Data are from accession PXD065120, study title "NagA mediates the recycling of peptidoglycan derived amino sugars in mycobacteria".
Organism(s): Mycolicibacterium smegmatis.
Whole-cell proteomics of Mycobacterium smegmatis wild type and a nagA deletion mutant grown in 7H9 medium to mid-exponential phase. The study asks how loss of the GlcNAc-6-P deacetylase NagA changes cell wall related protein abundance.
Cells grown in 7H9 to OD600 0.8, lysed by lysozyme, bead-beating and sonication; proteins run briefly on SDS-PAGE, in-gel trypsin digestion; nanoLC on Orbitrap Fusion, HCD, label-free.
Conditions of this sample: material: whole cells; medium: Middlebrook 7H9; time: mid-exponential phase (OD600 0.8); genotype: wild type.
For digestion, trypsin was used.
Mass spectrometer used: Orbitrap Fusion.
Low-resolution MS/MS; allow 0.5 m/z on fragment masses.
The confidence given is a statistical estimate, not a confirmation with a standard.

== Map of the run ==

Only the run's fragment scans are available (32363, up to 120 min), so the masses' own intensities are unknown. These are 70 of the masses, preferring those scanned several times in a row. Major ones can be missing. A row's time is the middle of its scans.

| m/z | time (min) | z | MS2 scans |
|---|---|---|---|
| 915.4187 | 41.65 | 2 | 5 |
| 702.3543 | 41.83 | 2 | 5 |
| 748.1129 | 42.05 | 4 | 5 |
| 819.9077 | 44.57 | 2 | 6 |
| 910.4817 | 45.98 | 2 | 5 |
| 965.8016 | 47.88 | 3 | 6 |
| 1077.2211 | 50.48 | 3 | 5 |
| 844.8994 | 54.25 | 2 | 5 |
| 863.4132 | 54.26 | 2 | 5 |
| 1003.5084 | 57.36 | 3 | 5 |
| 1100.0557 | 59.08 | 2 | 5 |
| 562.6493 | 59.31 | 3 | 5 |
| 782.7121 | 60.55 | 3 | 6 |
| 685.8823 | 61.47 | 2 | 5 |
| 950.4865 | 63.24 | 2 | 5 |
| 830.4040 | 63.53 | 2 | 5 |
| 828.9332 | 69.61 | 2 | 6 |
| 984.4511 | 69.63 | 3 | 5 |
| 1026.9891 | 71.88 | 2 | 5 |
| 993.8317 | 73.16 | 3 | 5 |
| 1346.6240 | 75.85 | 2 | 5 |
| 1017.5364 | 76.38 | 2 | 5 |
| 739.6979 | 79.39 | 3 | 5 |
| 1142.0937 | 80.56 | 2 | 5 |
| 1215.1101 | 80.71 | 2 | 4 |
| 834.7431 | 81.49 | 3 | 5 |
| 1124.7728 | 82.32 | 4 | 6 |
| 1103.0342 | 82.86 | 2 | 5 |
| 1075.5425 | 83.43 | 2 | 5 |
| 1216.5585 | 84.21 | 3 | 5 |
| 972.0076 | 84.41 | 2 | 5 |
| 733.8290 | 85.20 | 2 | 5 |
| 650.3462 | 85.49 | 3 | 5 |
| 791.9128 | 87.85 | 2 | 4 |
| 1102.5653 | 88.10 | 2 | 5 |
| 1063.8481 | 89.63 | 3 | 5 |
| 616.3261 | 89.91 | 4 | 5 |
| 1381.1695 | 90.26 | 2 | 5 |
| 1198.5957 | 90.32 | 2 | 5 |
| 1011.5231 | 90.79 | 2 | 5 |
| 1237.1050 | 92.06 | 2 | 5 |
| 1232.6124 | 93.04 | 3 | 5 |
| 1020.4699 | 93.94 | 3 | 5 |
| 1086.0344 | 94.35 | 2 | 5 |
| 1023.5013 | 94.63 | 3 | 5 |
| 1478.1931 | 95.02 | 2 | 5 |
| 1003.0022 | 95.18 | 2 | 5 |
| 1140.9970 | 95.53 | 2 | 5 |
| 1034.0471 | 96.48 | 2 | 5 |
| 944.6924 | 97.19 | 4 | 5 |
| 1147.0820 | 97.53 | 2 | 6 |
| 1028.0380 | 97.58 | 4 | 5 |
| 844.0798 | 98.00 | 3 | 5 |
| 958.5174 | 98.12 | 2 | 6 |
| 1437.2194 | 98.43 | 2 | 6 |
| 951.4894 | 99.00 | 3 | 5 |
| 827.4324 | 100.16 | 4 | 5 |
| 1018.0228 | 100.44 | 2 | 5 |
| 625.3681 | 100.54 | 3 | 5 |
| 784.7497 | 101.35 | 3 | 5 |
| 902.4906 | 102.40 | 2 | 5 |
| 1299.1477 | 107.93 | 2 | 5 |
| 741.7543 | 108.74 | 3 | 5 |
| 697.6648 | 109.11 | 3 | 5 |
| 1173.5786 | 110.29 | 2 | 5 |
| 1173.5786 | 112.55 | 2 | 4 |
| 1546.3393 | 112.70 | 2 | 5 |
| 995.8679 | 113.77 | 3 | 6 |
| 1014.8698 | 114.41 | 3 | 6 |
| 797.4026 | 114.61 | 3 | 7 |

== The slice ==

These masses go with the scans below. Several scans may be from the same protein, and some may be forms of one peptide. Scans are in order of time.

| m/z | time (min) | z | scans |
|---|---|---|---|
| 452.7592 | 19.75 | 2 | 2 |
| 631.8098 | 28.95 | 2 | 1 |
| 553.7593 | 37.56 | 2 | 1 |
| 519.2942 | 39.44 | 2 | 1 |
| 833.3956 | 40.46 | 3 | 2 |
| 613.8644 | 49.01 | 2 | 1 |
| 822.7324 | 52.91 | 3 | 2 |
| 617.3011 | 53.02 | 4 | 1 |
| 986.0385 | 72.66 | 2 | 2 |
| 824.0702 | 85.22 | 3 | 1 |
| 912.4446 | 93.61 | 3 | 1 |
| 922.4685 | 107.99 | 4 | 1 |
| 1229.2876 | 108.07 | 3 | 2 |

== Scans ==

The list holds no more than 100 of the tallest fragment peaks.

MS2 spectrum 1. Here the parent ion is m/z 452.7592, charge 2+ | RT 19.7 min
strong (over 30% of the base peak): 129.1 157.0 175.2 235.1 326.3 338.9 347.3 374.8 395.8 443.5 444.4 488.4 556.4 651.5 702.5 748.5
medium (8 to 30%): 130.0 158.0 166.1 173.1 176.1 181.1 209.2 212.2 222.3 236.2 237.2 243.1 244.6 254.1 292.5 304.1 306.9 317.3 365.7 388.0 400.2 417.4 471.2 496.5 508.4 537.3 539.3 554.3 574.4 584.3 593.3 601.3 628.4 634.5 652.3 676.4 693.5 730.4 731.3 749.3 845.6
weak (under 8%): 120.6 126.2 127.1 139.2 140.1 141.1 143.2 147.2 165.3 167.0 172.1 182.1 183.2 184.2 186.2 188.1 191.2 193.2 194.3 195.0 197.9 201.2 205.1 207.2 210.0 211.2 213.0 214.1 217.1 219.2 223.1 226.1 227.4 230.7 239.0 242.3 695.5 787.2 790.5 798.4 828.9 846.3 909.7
Candidates, best first:
#1 RPPHLER: almost certain
Protein: Anti-sigma factor antagonist (MSMEG_6541, A0R6G6)
Labelled peaks: {"a1": 129.1, "y1": 175.2, "b2-17": 237.2, "b2": 254.1, "y2": 304.1, "y5(2+)": 326.3, "y6(2+)": 374.8, "y3": 417.4, "b4-17": 471.2, "b4": 488.4, "y4-17": 537.3, "y4": 554.3, "b5": 601.3, "y5": 651.5, "y5 13C": 652.3, "b6": 730.4, "y6": 748.5, "y6 13C": 749.3}

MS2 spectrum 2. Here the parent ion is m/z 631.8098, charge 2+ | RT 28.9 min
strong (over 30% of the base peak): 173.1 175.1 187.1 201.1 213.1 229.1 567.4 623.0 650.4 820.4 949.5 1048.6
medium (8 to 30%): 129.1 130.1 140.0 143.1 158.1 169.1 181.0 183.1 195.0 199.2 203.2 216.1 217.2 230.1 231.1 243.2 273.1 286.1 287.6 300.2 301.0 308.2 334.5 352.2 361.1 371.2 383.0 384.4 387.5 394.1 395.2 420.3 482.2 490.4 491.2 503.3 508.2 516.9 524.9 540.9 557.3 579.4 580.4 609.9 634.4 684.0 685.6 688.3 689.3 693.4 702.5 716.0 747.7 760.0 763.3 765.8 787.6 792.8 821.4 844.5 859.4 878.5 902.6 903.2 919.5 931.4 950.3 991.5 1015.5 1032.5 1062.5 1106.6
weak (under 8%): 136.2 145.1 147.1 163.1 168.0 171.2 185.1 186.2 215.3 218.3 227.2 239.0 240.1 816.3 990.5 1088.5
Candidates, best first:
#1 ETISEEGWRR: almost certain
Protein: Short-chain dehydrogenase/reductase SDR (MSMEI_2476, I7G8P9)
Labelled peaks: {"y1-17": 158.1, "y1": 175.1, "a2": 203.2, "b2-18": 213.1, "b2": 231.1, "y5(2+)": 352.2, "y8(2+)": 516.9, "y4-17": 557.3, "y9(2+)": 567.4, "precursor-18(2+)": 623.0, "y7": 919.5, "y8": 1032.5, "b9": 1088.5}

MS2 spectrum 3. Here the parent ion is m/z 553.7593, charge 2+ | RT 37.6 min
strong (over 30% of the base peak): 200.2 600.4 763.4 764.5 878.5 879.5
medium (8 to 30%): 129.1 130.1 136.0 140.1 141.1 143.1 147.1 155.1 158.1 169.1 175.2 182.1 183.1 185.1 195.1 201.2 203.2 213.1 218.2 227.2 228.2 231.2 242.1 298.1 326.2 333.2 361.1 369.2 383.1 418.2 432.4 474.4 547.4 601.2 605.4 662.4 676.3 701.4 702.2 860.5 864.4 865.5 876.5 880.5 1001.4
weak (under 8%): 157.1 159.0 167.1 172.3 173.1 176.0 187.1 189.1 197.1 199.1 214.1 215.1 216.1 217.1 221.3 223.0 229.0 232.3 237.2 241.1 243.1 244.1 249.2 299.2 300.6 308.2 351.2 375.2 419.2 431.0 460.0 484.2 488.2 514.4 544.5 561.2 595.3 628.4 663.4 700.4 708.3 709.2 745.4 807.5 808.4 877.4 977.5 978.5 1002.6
Relative to scan 2, the neutral mass is about 156.10 Da lighter. Recurring here: scan 2's b2 and y1. Moved by the same mass: scan 2's y7 to 763.4 (y6 here), y8 to 876.5 (y7 here).
Candidates, best first:
#1 ETISEEGWR: almost certain
Protein: Short-chain dehydrogenase/reductase SDR (MSMEI_2476, I7G8P9)
Labelled peaks: {"y1-17": 158.1, "y1": 175.2, "a2": 203.2, "b2-18": 213.1, "b2": 231.2, "b3-18": 326.2, "y2": 361.1, "y3": 418.2, "y3 13C": 419.2, "y4": 547.4, "y5": 676.3, "y6-18": 745.4, "y6": 763.4, "y6 13C": 764.5, "y7": 876.5, "y7 13C": 877.4, "y8": 977.5, "y8 13C": 978.5}

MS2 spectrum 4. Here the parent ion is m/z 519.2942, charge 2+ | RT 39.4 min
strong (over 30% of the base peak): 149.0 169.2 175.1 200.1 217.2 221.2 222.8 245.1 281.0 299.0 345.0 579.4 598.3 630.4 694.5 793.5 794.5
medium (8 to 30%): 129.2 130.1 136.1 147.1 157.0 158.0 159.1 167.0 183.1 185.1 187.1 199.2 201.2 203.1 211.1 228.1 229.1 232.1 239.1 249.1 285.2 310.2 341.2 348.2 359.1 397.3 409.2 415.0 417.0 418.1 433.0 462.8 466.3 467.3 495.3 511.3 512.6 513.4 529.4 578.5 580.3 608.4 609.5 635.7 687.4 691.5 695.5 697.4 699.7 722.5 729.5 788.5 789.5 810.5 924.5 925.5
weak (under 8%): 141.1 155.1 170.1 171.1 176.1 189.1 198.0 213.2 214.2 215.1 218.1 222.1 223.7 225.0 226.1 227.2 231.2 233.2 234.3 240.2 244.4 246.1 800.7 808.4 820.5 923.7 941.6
Candidates, best first:
#1 LMVDLYKR: almost certain
Protein: 5,10-methylenetetrahydrofolate reductase (MSMEG_6596, A0R6M0)
Labelled peaks: {"Y immonium": 136.1, "y1": 175.1, "a2": 217.2, "b2-18": 227.2, "b2": 245.1, "y2-18": 285.2, "y6(2+)": 397.3, "y7(2+)": 462.8, "y3": 466.3, "y4": 579.4, "y4 13C": 580.3, "y5": 694.5, "y5 13C": 695.5, "y6": 793.5, "y6 13C": 794.5, "y7": 924.5, "y7 13C": 925.5}

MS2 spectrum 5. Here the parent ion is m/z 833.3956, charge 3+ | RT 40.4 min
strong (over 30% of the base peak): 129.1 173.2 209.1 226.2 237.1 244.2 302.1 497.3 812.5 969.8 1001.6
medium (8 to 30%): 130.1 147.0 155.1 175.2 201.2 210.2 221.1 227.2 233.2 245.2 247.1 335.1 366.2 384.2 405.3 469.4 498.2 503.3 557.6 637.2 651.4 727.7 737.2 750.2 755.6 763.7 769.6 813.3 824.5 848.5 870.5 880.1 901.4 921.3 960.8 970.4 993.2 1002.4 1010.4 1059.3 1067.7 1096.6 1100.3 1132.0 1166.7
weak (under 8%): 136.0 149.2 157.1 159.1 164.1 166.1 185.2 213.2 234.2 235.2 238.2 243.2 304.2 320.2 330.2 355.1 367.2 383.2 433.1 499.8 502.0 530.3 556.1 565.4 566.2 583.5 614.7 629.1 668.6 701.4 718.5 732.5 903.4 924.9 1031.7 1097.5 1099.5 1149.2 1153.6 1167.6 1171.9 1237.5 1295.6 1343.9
Candidates, best first:
#1 HVM[+15.9949]IPGM[+15.9949]IDEDDDRPIEMKPK: almost certain
Protein: 5,10-methylenetetrahydrofolate reductase (MSMEG_6596, A0R6M0)
Labelled peaks: {"y1-18": 129.1, "y1": 147.0, "a2": 209.1, "y2-18": 226.2, "b2": 237.1, "y2": 244.2, "b3-18": 366.2, "b3": 384.2, "b4": 497.3, "b4 13C": 498.2, "y8(2+)": 499.8, "y4": 503.3, "b6": 651.4, "y12(2+)": 737.2, "y7-18": 824.5, "y17(2+)": 1001.6, "y9-17": 1096.6, "y9-17 13C": 1097.5, "y19(2+)": 1132.0}

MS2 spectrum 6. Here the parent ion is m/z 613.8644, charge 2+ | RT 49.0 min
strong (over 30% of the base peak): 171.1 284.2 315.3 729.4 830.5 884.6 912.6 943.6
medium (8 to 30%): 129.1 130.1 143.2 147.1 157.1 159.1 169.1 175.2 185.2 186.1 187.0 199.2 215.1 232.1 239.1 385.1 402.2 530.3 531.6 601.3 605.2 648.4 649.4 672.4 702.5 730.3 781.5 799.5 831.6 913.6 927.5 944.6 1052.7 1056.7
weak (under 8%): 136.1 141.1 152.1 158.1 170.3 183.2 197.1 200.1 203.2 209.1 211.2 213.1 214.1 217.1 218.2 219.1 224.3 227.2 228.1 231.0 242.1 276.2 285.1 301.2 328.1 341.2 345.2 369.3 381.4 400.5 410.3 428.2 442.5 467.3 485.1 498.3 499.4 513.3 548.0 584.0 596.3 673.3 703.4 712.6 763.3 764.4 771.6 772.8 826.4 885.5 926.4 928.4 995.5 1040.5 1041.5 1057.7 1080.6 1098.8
Candidates, best first:
#1 VAIITGAAQGIGR: almost certain
Protein: Short-chain dehydrogenase/reductase SDR (MSMEI_2476, I7G8P9)
Labelled peaks: {"a2": 143.2, "y1-18": 157.1, "b2": 171.1, "y1": 175.2, "y2-17": 215.1, "y2": 232.1, "b3": 284.2, "y6(2+)": 301.2, "y3": 345.2, "a4": 369.3, "y4": 402.2, "b5": 498.3, "y5-17": 513.3, "y5": 530.3, "y6": 601.3, "precursor-18(2+)": 605.2, "y7": 672.4, "y7 13C": 673.3, "y8": 729.4, "y8 13C": 730.3, "y9": 830.5, "y9 13C": 831.6, "y10": 943.6, "y10 13C": 944.6, "b11": 995.5, "b12": 1052.7, "y11": 1056.7, "y11 13C": 1057.7}

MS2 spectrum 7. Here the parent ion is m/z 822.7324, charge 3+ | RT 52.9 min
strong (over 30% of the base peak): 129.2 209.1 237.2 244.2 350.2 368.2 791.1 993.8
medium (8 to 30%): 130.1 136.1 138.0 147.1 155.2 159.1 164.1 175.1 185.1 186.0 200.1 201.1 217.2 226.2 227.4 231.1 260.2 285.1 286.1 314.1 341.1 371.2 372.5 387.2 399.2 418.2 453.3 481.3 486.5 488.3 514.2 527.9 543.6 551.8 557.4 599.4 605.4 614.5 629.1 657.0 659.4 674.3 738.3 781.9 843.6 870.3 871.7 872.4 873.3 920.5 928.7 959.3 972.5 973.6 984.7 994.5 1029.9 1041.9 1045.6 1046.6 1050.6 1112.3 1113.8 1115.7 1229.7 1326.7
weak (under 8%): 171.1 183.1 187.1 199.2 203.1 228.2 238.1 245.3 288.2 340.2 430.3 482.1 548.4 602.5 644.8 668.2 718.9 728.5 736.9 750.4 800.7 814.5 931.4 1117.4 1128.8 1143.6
Relative to scan 5, the neutral mass is about 31.99 Da lighter. Shared peaks include scan 5's b2, y1, y2 and y12(2+). Moved by the same mass, divided by the ion's charge: scan 5's y19(2+) to 1115.7.
Candidates, best first:
#1 HVMIPGMIDEDDDRPIEMKPK: highly likely
Protein: 5,10-methylenetetrahydrofolate reductase (MSMEG_6596, A0R6M0)
Labelled peaks: {"y1-18": 129.2, "y1": 147.1, "a2": 209.1, "b2": 237.2, "y2": 244.2, "a3": 340.2, "b3-18": 350.2, "b3": 368.2, "a4": 453.3, "b4": 481.3, "b4 13C": 482.1, "y9(2+)": 557.4, "y12(2+)": 736.9, "y17(2+)": 993.8, "b9": 994.5, "b19(2+)": 1112.3, "y19(2+)": 1115.7, "y11-17": 1326.7}

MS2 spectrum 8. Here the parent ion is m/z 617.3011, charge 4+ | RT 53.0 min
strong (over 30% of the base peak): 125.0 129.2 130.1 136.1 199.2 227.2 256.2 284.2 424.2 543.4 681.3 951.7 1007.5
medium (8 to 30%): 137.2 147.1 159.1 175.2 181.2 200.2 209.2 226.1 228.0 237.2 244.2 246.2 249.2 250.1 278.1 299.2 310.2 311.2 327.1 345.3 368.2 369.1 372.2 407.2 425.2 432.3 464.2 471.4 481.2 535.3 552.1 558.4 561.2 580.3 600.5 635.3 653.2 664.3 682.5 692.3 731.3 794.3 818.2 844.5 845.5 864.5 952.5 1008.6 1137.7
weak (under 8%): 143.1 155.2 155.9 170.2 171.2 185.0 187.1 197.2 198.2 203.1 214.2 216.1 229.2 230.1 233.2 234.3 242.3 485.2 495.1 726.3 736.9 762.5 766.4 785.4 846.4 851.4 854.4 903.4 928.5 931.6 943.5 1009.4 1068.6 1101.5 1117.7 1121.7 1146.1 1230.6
Same neutral mass as scan 7, in a different charge state and at about the same time. Shared peaks include that scan's b2, b3, b4, y1, y2 and y12(2+).
Candidates, best first:
#1 HVMIPGMIDEDDDRPIEMKPK: almost certain
Protein: 5,10-methylenetetrahydrofolate reductase (MSMEG_6596, A0R6M0)
Labelled peaks: {"y1-18": 129.2, "y1": 147.1, "a2": 209.2, "y2-18": 226.1, "b2": 237.2, "y2": 244.2, "b3": 368.2, "y3": 372.2, "b4": 481.2, "b6": 635.3, "y12(2+)": 736.9, "b7": 766.4, "y13(2+)": 794.3}

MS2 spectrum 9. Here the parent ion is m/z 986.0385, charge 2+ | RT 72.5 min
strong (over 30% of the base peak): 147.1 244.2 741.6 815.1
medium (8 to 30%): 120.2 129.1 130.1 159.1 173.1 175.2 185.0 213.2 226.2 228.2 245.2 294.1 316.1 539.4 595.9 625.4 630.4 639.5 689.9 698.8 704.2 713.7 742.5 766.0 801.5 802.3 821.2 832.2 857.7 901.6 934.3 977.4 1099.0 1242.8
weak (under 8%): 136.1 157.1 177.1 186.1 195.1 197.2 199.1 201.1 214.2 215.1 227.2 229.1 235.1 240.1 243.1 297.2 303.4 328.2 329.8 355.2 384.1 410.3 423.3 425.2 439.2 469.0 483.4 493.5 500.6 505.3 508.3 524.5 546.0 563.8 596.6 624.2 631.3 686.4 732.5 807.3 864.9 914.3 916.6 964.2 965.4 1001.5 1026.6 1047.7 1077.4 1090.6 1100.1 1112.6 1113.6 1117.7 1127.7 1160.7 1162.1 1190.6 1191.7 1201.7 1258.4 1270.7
Candidates, best first:
#1 TTEHRPEILLSFGFVPK: almost certain
Protein: 5,10-methylenetetrahydrofolate reductase (MSMEG_6596, A0R6M0)
Labelled peaks: {"F immonium": 120.2, "y1-18": 129.1, "y1": 147.1, "a2": 175.2, "b2-18": 185.0, "y2-18": 226.2, "y2": 244.2, "b9(2+)": 539.4, "b10(2+)": 595.9, "b5": 625.4, "b11(2+)": 639.5, "b6-18": 704.2, "b13(2+)": 741.6, "b14(2+)": 815.1, "b9": 1077.4, "b10": 1190.6}

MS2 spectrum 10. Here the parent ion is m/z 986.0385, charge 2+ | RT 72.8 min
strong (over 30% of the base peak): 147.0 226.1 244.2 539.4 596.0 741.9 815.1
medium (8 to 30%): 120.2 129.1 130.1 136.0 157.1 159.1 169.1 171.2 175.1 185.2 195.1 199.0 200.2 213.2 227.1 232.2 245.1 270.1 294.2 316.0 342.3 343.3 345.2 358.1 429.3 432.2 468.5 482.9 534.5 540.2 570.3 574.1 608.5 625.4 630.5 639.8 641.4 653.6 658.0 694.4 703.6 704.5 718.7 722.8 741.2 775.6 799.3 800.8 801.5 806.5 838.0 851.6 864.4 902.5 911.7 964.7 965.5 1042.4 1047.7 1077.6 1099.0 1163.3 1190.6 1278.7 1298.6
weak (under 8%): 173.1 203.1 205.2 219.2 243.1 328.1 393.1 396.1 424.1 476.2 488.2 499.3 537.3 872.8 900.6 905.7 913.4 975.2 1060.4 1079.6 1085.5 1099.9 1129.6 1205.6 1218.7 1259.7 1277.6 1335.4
The same precursor as scan 9 and at about the same time. The peaks in common include scan 9's b9, b9(2+), b10, b10(2+), b13(2+), b14(2+), y1 and y2.
Candidates, best first:
#1 TTEHRPEILLSFGFVPK: almost certain
Protein: 5,10-methylenetetrahydrofolate reductase (MSMEG_6596, A0R6M0)
Labelled peaks: {"F immonium": 120.2, "y1-18": 129.1, "y1": 147.0, "a2": 175.1, "b2-18": 185.2, "b2": 203.1, "y2-18": 226.1, "y2": 244.2, "y3": 343.3, "b9(2+)": 539.4, "b10(2+)": 596.0, "b5": 625.4, "y6": 694.4, "b13(2+)": 741.9, "b14(2+)": 815.1, "b7": 851.6, "b8": 964.7, "b9-17": 1060.4, "b9": 1077.6, "b10": 1190.6, "b11-18": 1259.7, "b11": 1277.6}

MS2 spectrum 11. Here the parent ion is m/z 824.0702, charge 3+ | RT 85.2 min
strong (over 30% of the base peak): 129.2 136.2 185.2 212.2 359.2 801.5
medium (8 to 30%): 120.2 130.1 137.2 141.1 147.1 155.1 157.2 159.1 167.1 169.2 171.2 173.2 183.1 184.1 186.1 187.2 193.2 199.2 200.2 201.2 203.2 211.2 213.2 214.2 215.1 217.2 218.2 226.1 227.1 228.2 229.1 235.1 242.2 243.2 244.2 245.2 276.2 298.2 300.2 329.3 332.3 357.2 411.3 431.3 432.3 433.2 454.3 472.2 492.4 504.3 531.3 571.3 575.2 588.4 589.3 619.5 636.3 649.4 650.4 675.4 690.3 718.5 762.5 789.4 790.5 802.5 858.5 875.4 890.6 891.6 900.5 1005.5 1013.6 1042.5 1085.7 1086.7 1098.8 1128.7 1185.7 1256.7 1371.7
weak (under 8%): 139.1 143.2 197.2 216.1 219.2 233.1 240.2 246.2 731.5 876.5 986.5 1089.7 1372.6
Candidates, best first:
#1 M[+15.9949]KPFEEISGDEWDKLFAVNAK: almost certain
Protein: Short-chain dehydrogenase/reductase SDR (MSMEI_2476, I7G8P9)
Labelled peaks: {"F immonium": 120.2, "y1-18": 129.2, "y1": 147.1, "W immonium": 159.1, "b3(2+)": 187.2, "y2-17": 201.2, "b2": 276.2, "y3": 332.3, "y4": 431.3, "y6 or b5": 649.4, "y12(2+)": 718.5, "y7": 762.5, "y14(2+)": 790.5, "y8": 890.6, "y9": 1005.5}

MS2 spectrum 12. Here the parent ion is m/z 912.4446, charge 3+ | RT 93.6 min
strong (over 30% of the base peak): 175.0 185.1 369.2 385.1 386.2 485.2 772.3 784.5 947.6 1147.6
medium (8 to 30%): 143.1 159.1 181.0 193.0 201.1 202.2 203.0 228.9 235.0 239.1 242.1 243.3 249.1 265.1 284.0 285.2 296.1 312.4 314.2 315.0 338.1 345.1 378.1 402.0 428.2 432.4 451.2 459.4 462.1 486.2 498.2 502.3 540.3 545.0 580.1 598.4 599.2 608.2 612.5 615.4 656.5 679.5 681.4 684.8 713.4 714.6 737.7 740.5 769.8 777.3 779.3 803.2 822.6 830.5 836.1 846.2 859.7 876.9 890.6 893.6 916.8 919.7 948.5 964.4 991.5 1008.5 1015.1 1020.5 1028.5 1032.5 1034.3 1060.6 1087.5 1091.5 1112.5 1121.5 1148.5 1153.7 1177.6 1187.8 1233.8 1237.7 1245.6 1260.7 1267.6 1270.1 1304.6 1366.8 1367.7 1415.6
Candidates, best first:
#1 TM[+15.9949]KDGEGEGVAPTDALSIYADLVPNR: almost certain
Protein: 5,10-methylenetetrahydrofolate reductase (MSMEG_6596, A0R6M0)
Labelled peaks: {"y1": 175.0, "b2": 249.1, "y3-17": 369.2, "y3": 386.2, "y4": 485.2, "y4 13C": 486.2, "y5": 598.4, "y6": 713.4, "y7": 784.5, "y8": 947.6, "y8 13C": 948.5, "b10": 1020.5, "y9": 1060.6, "b11": 1091.5, "y10": 1147.6, "y10 13C": 1148.5, "y11": 1260.7}

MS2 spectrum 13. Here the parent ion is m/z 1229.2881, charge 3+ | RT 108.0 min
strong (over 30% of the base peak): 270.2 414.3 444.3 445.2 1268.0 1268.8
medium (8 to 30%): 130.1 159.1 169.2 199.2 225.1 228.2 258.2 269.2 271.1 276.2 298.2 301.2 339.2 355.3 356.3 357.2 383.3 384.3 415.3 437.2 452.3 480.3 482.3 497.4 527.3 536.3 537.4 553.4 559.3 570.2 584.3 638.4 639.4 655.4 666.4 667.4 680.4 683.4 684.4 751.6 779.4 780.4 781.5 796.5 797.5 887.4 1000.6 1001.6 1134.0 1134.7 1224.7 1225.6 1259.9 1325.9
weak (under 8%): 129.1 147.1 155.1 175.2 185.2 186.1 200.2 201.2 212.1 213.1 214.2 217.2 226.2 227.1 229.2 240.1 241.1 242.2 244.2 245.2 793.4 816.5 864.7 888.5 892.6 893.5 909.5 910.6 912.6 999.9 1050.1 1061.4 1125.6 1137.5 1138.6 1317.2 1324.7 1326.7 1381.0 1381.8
Candidates, best first:
#1 VGLINWLIQDPGNPAVAAEQEFVSHLAEQDPAEK: almost certain
Protein: 5,10-methylenetetrahydrofolate reductase (MSMEG_6596, A0R6M0)
Labelled peaks: {"y1-17": 130.1, "y1": 147.1, "W immonium": 159.1, "y2-18": 258.2, "b3": 270.2, "y2": 276.2, "a4": 355.3, "b4": 383.3, "y4": 444.3, "y4 13C": 445.2, "b5-17": 480.3, "b5": 497.4, "y5": 559.3, "a6": 655.4, "b6-17": 666.4, "b6": 683.4, "b6 13C": 684.4, "b7-17": 779.4, "b7-17 13C": 780.4, "b7": 796.5, "b7 13C": 797.5, "y7": 816.5, "y8": 887.4, "y8 13C": 888.5, "b8-17": 892.6, "b8": 909.5, "y18(2+)": 999.9, "y9": 1000.6, "y9 13C": 1001.6, "b10-18": 1134.7, "y10": 1137.5, "y11": 1224.7, "y11 13C": 1225.6, "y24(2+)": 1268.0}

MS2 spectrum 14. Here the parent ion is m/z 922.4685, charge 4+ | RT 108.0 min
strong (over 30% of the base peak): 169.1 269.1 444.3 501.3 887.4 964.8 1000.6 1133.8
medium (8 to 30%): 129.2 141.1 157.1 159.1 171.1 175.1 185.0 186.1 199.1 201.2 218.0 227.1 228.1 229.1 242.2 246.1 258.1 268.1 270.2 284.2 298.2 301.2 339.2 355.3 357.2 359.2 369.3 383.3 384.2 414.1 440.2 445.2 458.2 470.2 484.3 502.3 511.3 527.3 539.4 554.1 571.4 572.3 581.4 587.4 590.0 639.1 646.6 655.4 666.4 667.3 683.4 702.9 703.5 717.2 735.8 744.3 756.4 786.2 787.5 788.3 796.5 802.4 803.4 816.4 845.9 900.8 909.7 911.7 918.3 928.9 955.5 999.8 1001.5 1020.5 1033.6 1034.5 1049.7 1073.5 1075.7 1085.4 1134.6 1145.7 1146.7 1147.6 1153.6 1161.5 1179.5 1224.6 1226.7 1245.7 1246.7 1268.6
Candidates, best first:
#1 VGLINWLIQDPGNPAVAAEQEFVSHLAEQDPAEK selected as M+1: almost certain
Protein: 5,10-methylenetetrahydrofolate reductase (MSMEG_6596, A0R6M0)
Labelled peaks: {"b2": 157.1, "W immonium": 159.1, "a3": 242.2, "a4": 355.3, "b4": 383.3, "y4": 444.3, "y4 13C": 445.2, "a6": 655.4, "b6-17": 666.4, "b6": 683.4, "b7": 796.5, "y7": 816.4, "y8": 887.4, "y17(2+)": 964.8, "y9": 1000.6, "y9 13C": 1001.5, "y19(2+)": 1049.7, "y21(2+)": 1133.8, "y11": 1224.6}

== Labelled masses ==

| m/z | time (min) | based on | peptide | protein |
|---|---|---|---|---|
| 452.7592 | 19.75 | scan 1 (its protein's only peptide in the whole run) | RPPHLER | Anti-sigma factor antagonist (A0R6G6) (rests on one peptide) |
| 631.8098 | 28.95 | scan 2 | ETISEEGWRR | Short-chain dehydrogenase/reductase SDR (I7G8P9) |
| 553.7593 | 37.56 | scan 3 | ETISEEGWR | Short-chain dehydrogenase/reductase SDR (I7G8P9) |
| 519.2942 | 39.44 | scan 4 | LMVDLYKR | 5,10-methylenetetrahydrofolate reductase (A0R6M0) |
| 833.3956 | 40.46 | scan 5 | HVM[+15.9949]IPGM[+15.9949]IDEDDDRPIEMKPK | 5,10-methylenetetrahydrofolate reductase (A0R6M0) |
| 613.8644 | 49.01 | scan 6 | VAIITGAAQGIGR | Short-chain dehydrogenase/reductase SDR (I7G8P9) |
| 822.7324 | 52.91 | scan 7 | HVMIPGMIDEDDDRPIEMKPK | 5,10-methylenetetrahydrofolate reductase (A0R6M0) |
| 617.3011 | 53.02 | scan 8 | HVMIPGMIDEDDDRPIEMKPK | 5,10-methylenetetrahydrofolate reductase (A0R6M0) |
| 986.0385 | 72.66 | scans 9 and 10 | TTEHRPEILLSFGFVPK | 5,10-methylenetetrahydrofolate reductase (A0R6M0) |
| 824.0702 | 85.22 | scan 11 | M[+15.9949]KPFEEISGDEWDKLFAVNAK | Short-chain dehydrogenase/reductase SDR (I7G8P9) |
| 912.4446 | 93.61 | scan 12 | TM[+15.9949]KDGEGEGVAPTDALSIYADLVPNR | 5,10-methylenetetrahydrofolate reductase (A0R6M0) |
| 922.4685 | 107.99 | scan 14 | VGLINWLIQDPGNPAVAAEQEFVSHLAEQDPAEK selected as M+1 | 5,10-methylenetetrahydrofolate reductase (A0R6M0) |
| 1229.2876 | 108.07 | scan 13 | VGLINWLIQDPGNPAVAAEQEFVSHLAEQDPAEK | 5,10-methylenetetrahydrofolate reductase (A0R6M0) |

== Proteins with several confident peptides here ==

- Scans 2, 3, 6 and 11: 4 peptides of Short-chain dehydrogenase/reductase SDR (MSMEI_2476, I7G8P9). These scans cover residues 7-19, 98-118 and 197-206 of its 251 residues.
- Scans 4, 5, 7, 8, 9, 10, 12, 13 and 14: 5 peptides of 5,10-methylenetetrahydrofolate reductase (MSMEG_6596, A0R6M0). These scans cover residues 49-69, 125-150, 196-212, 217-250 and 253-260 of its 302 residues.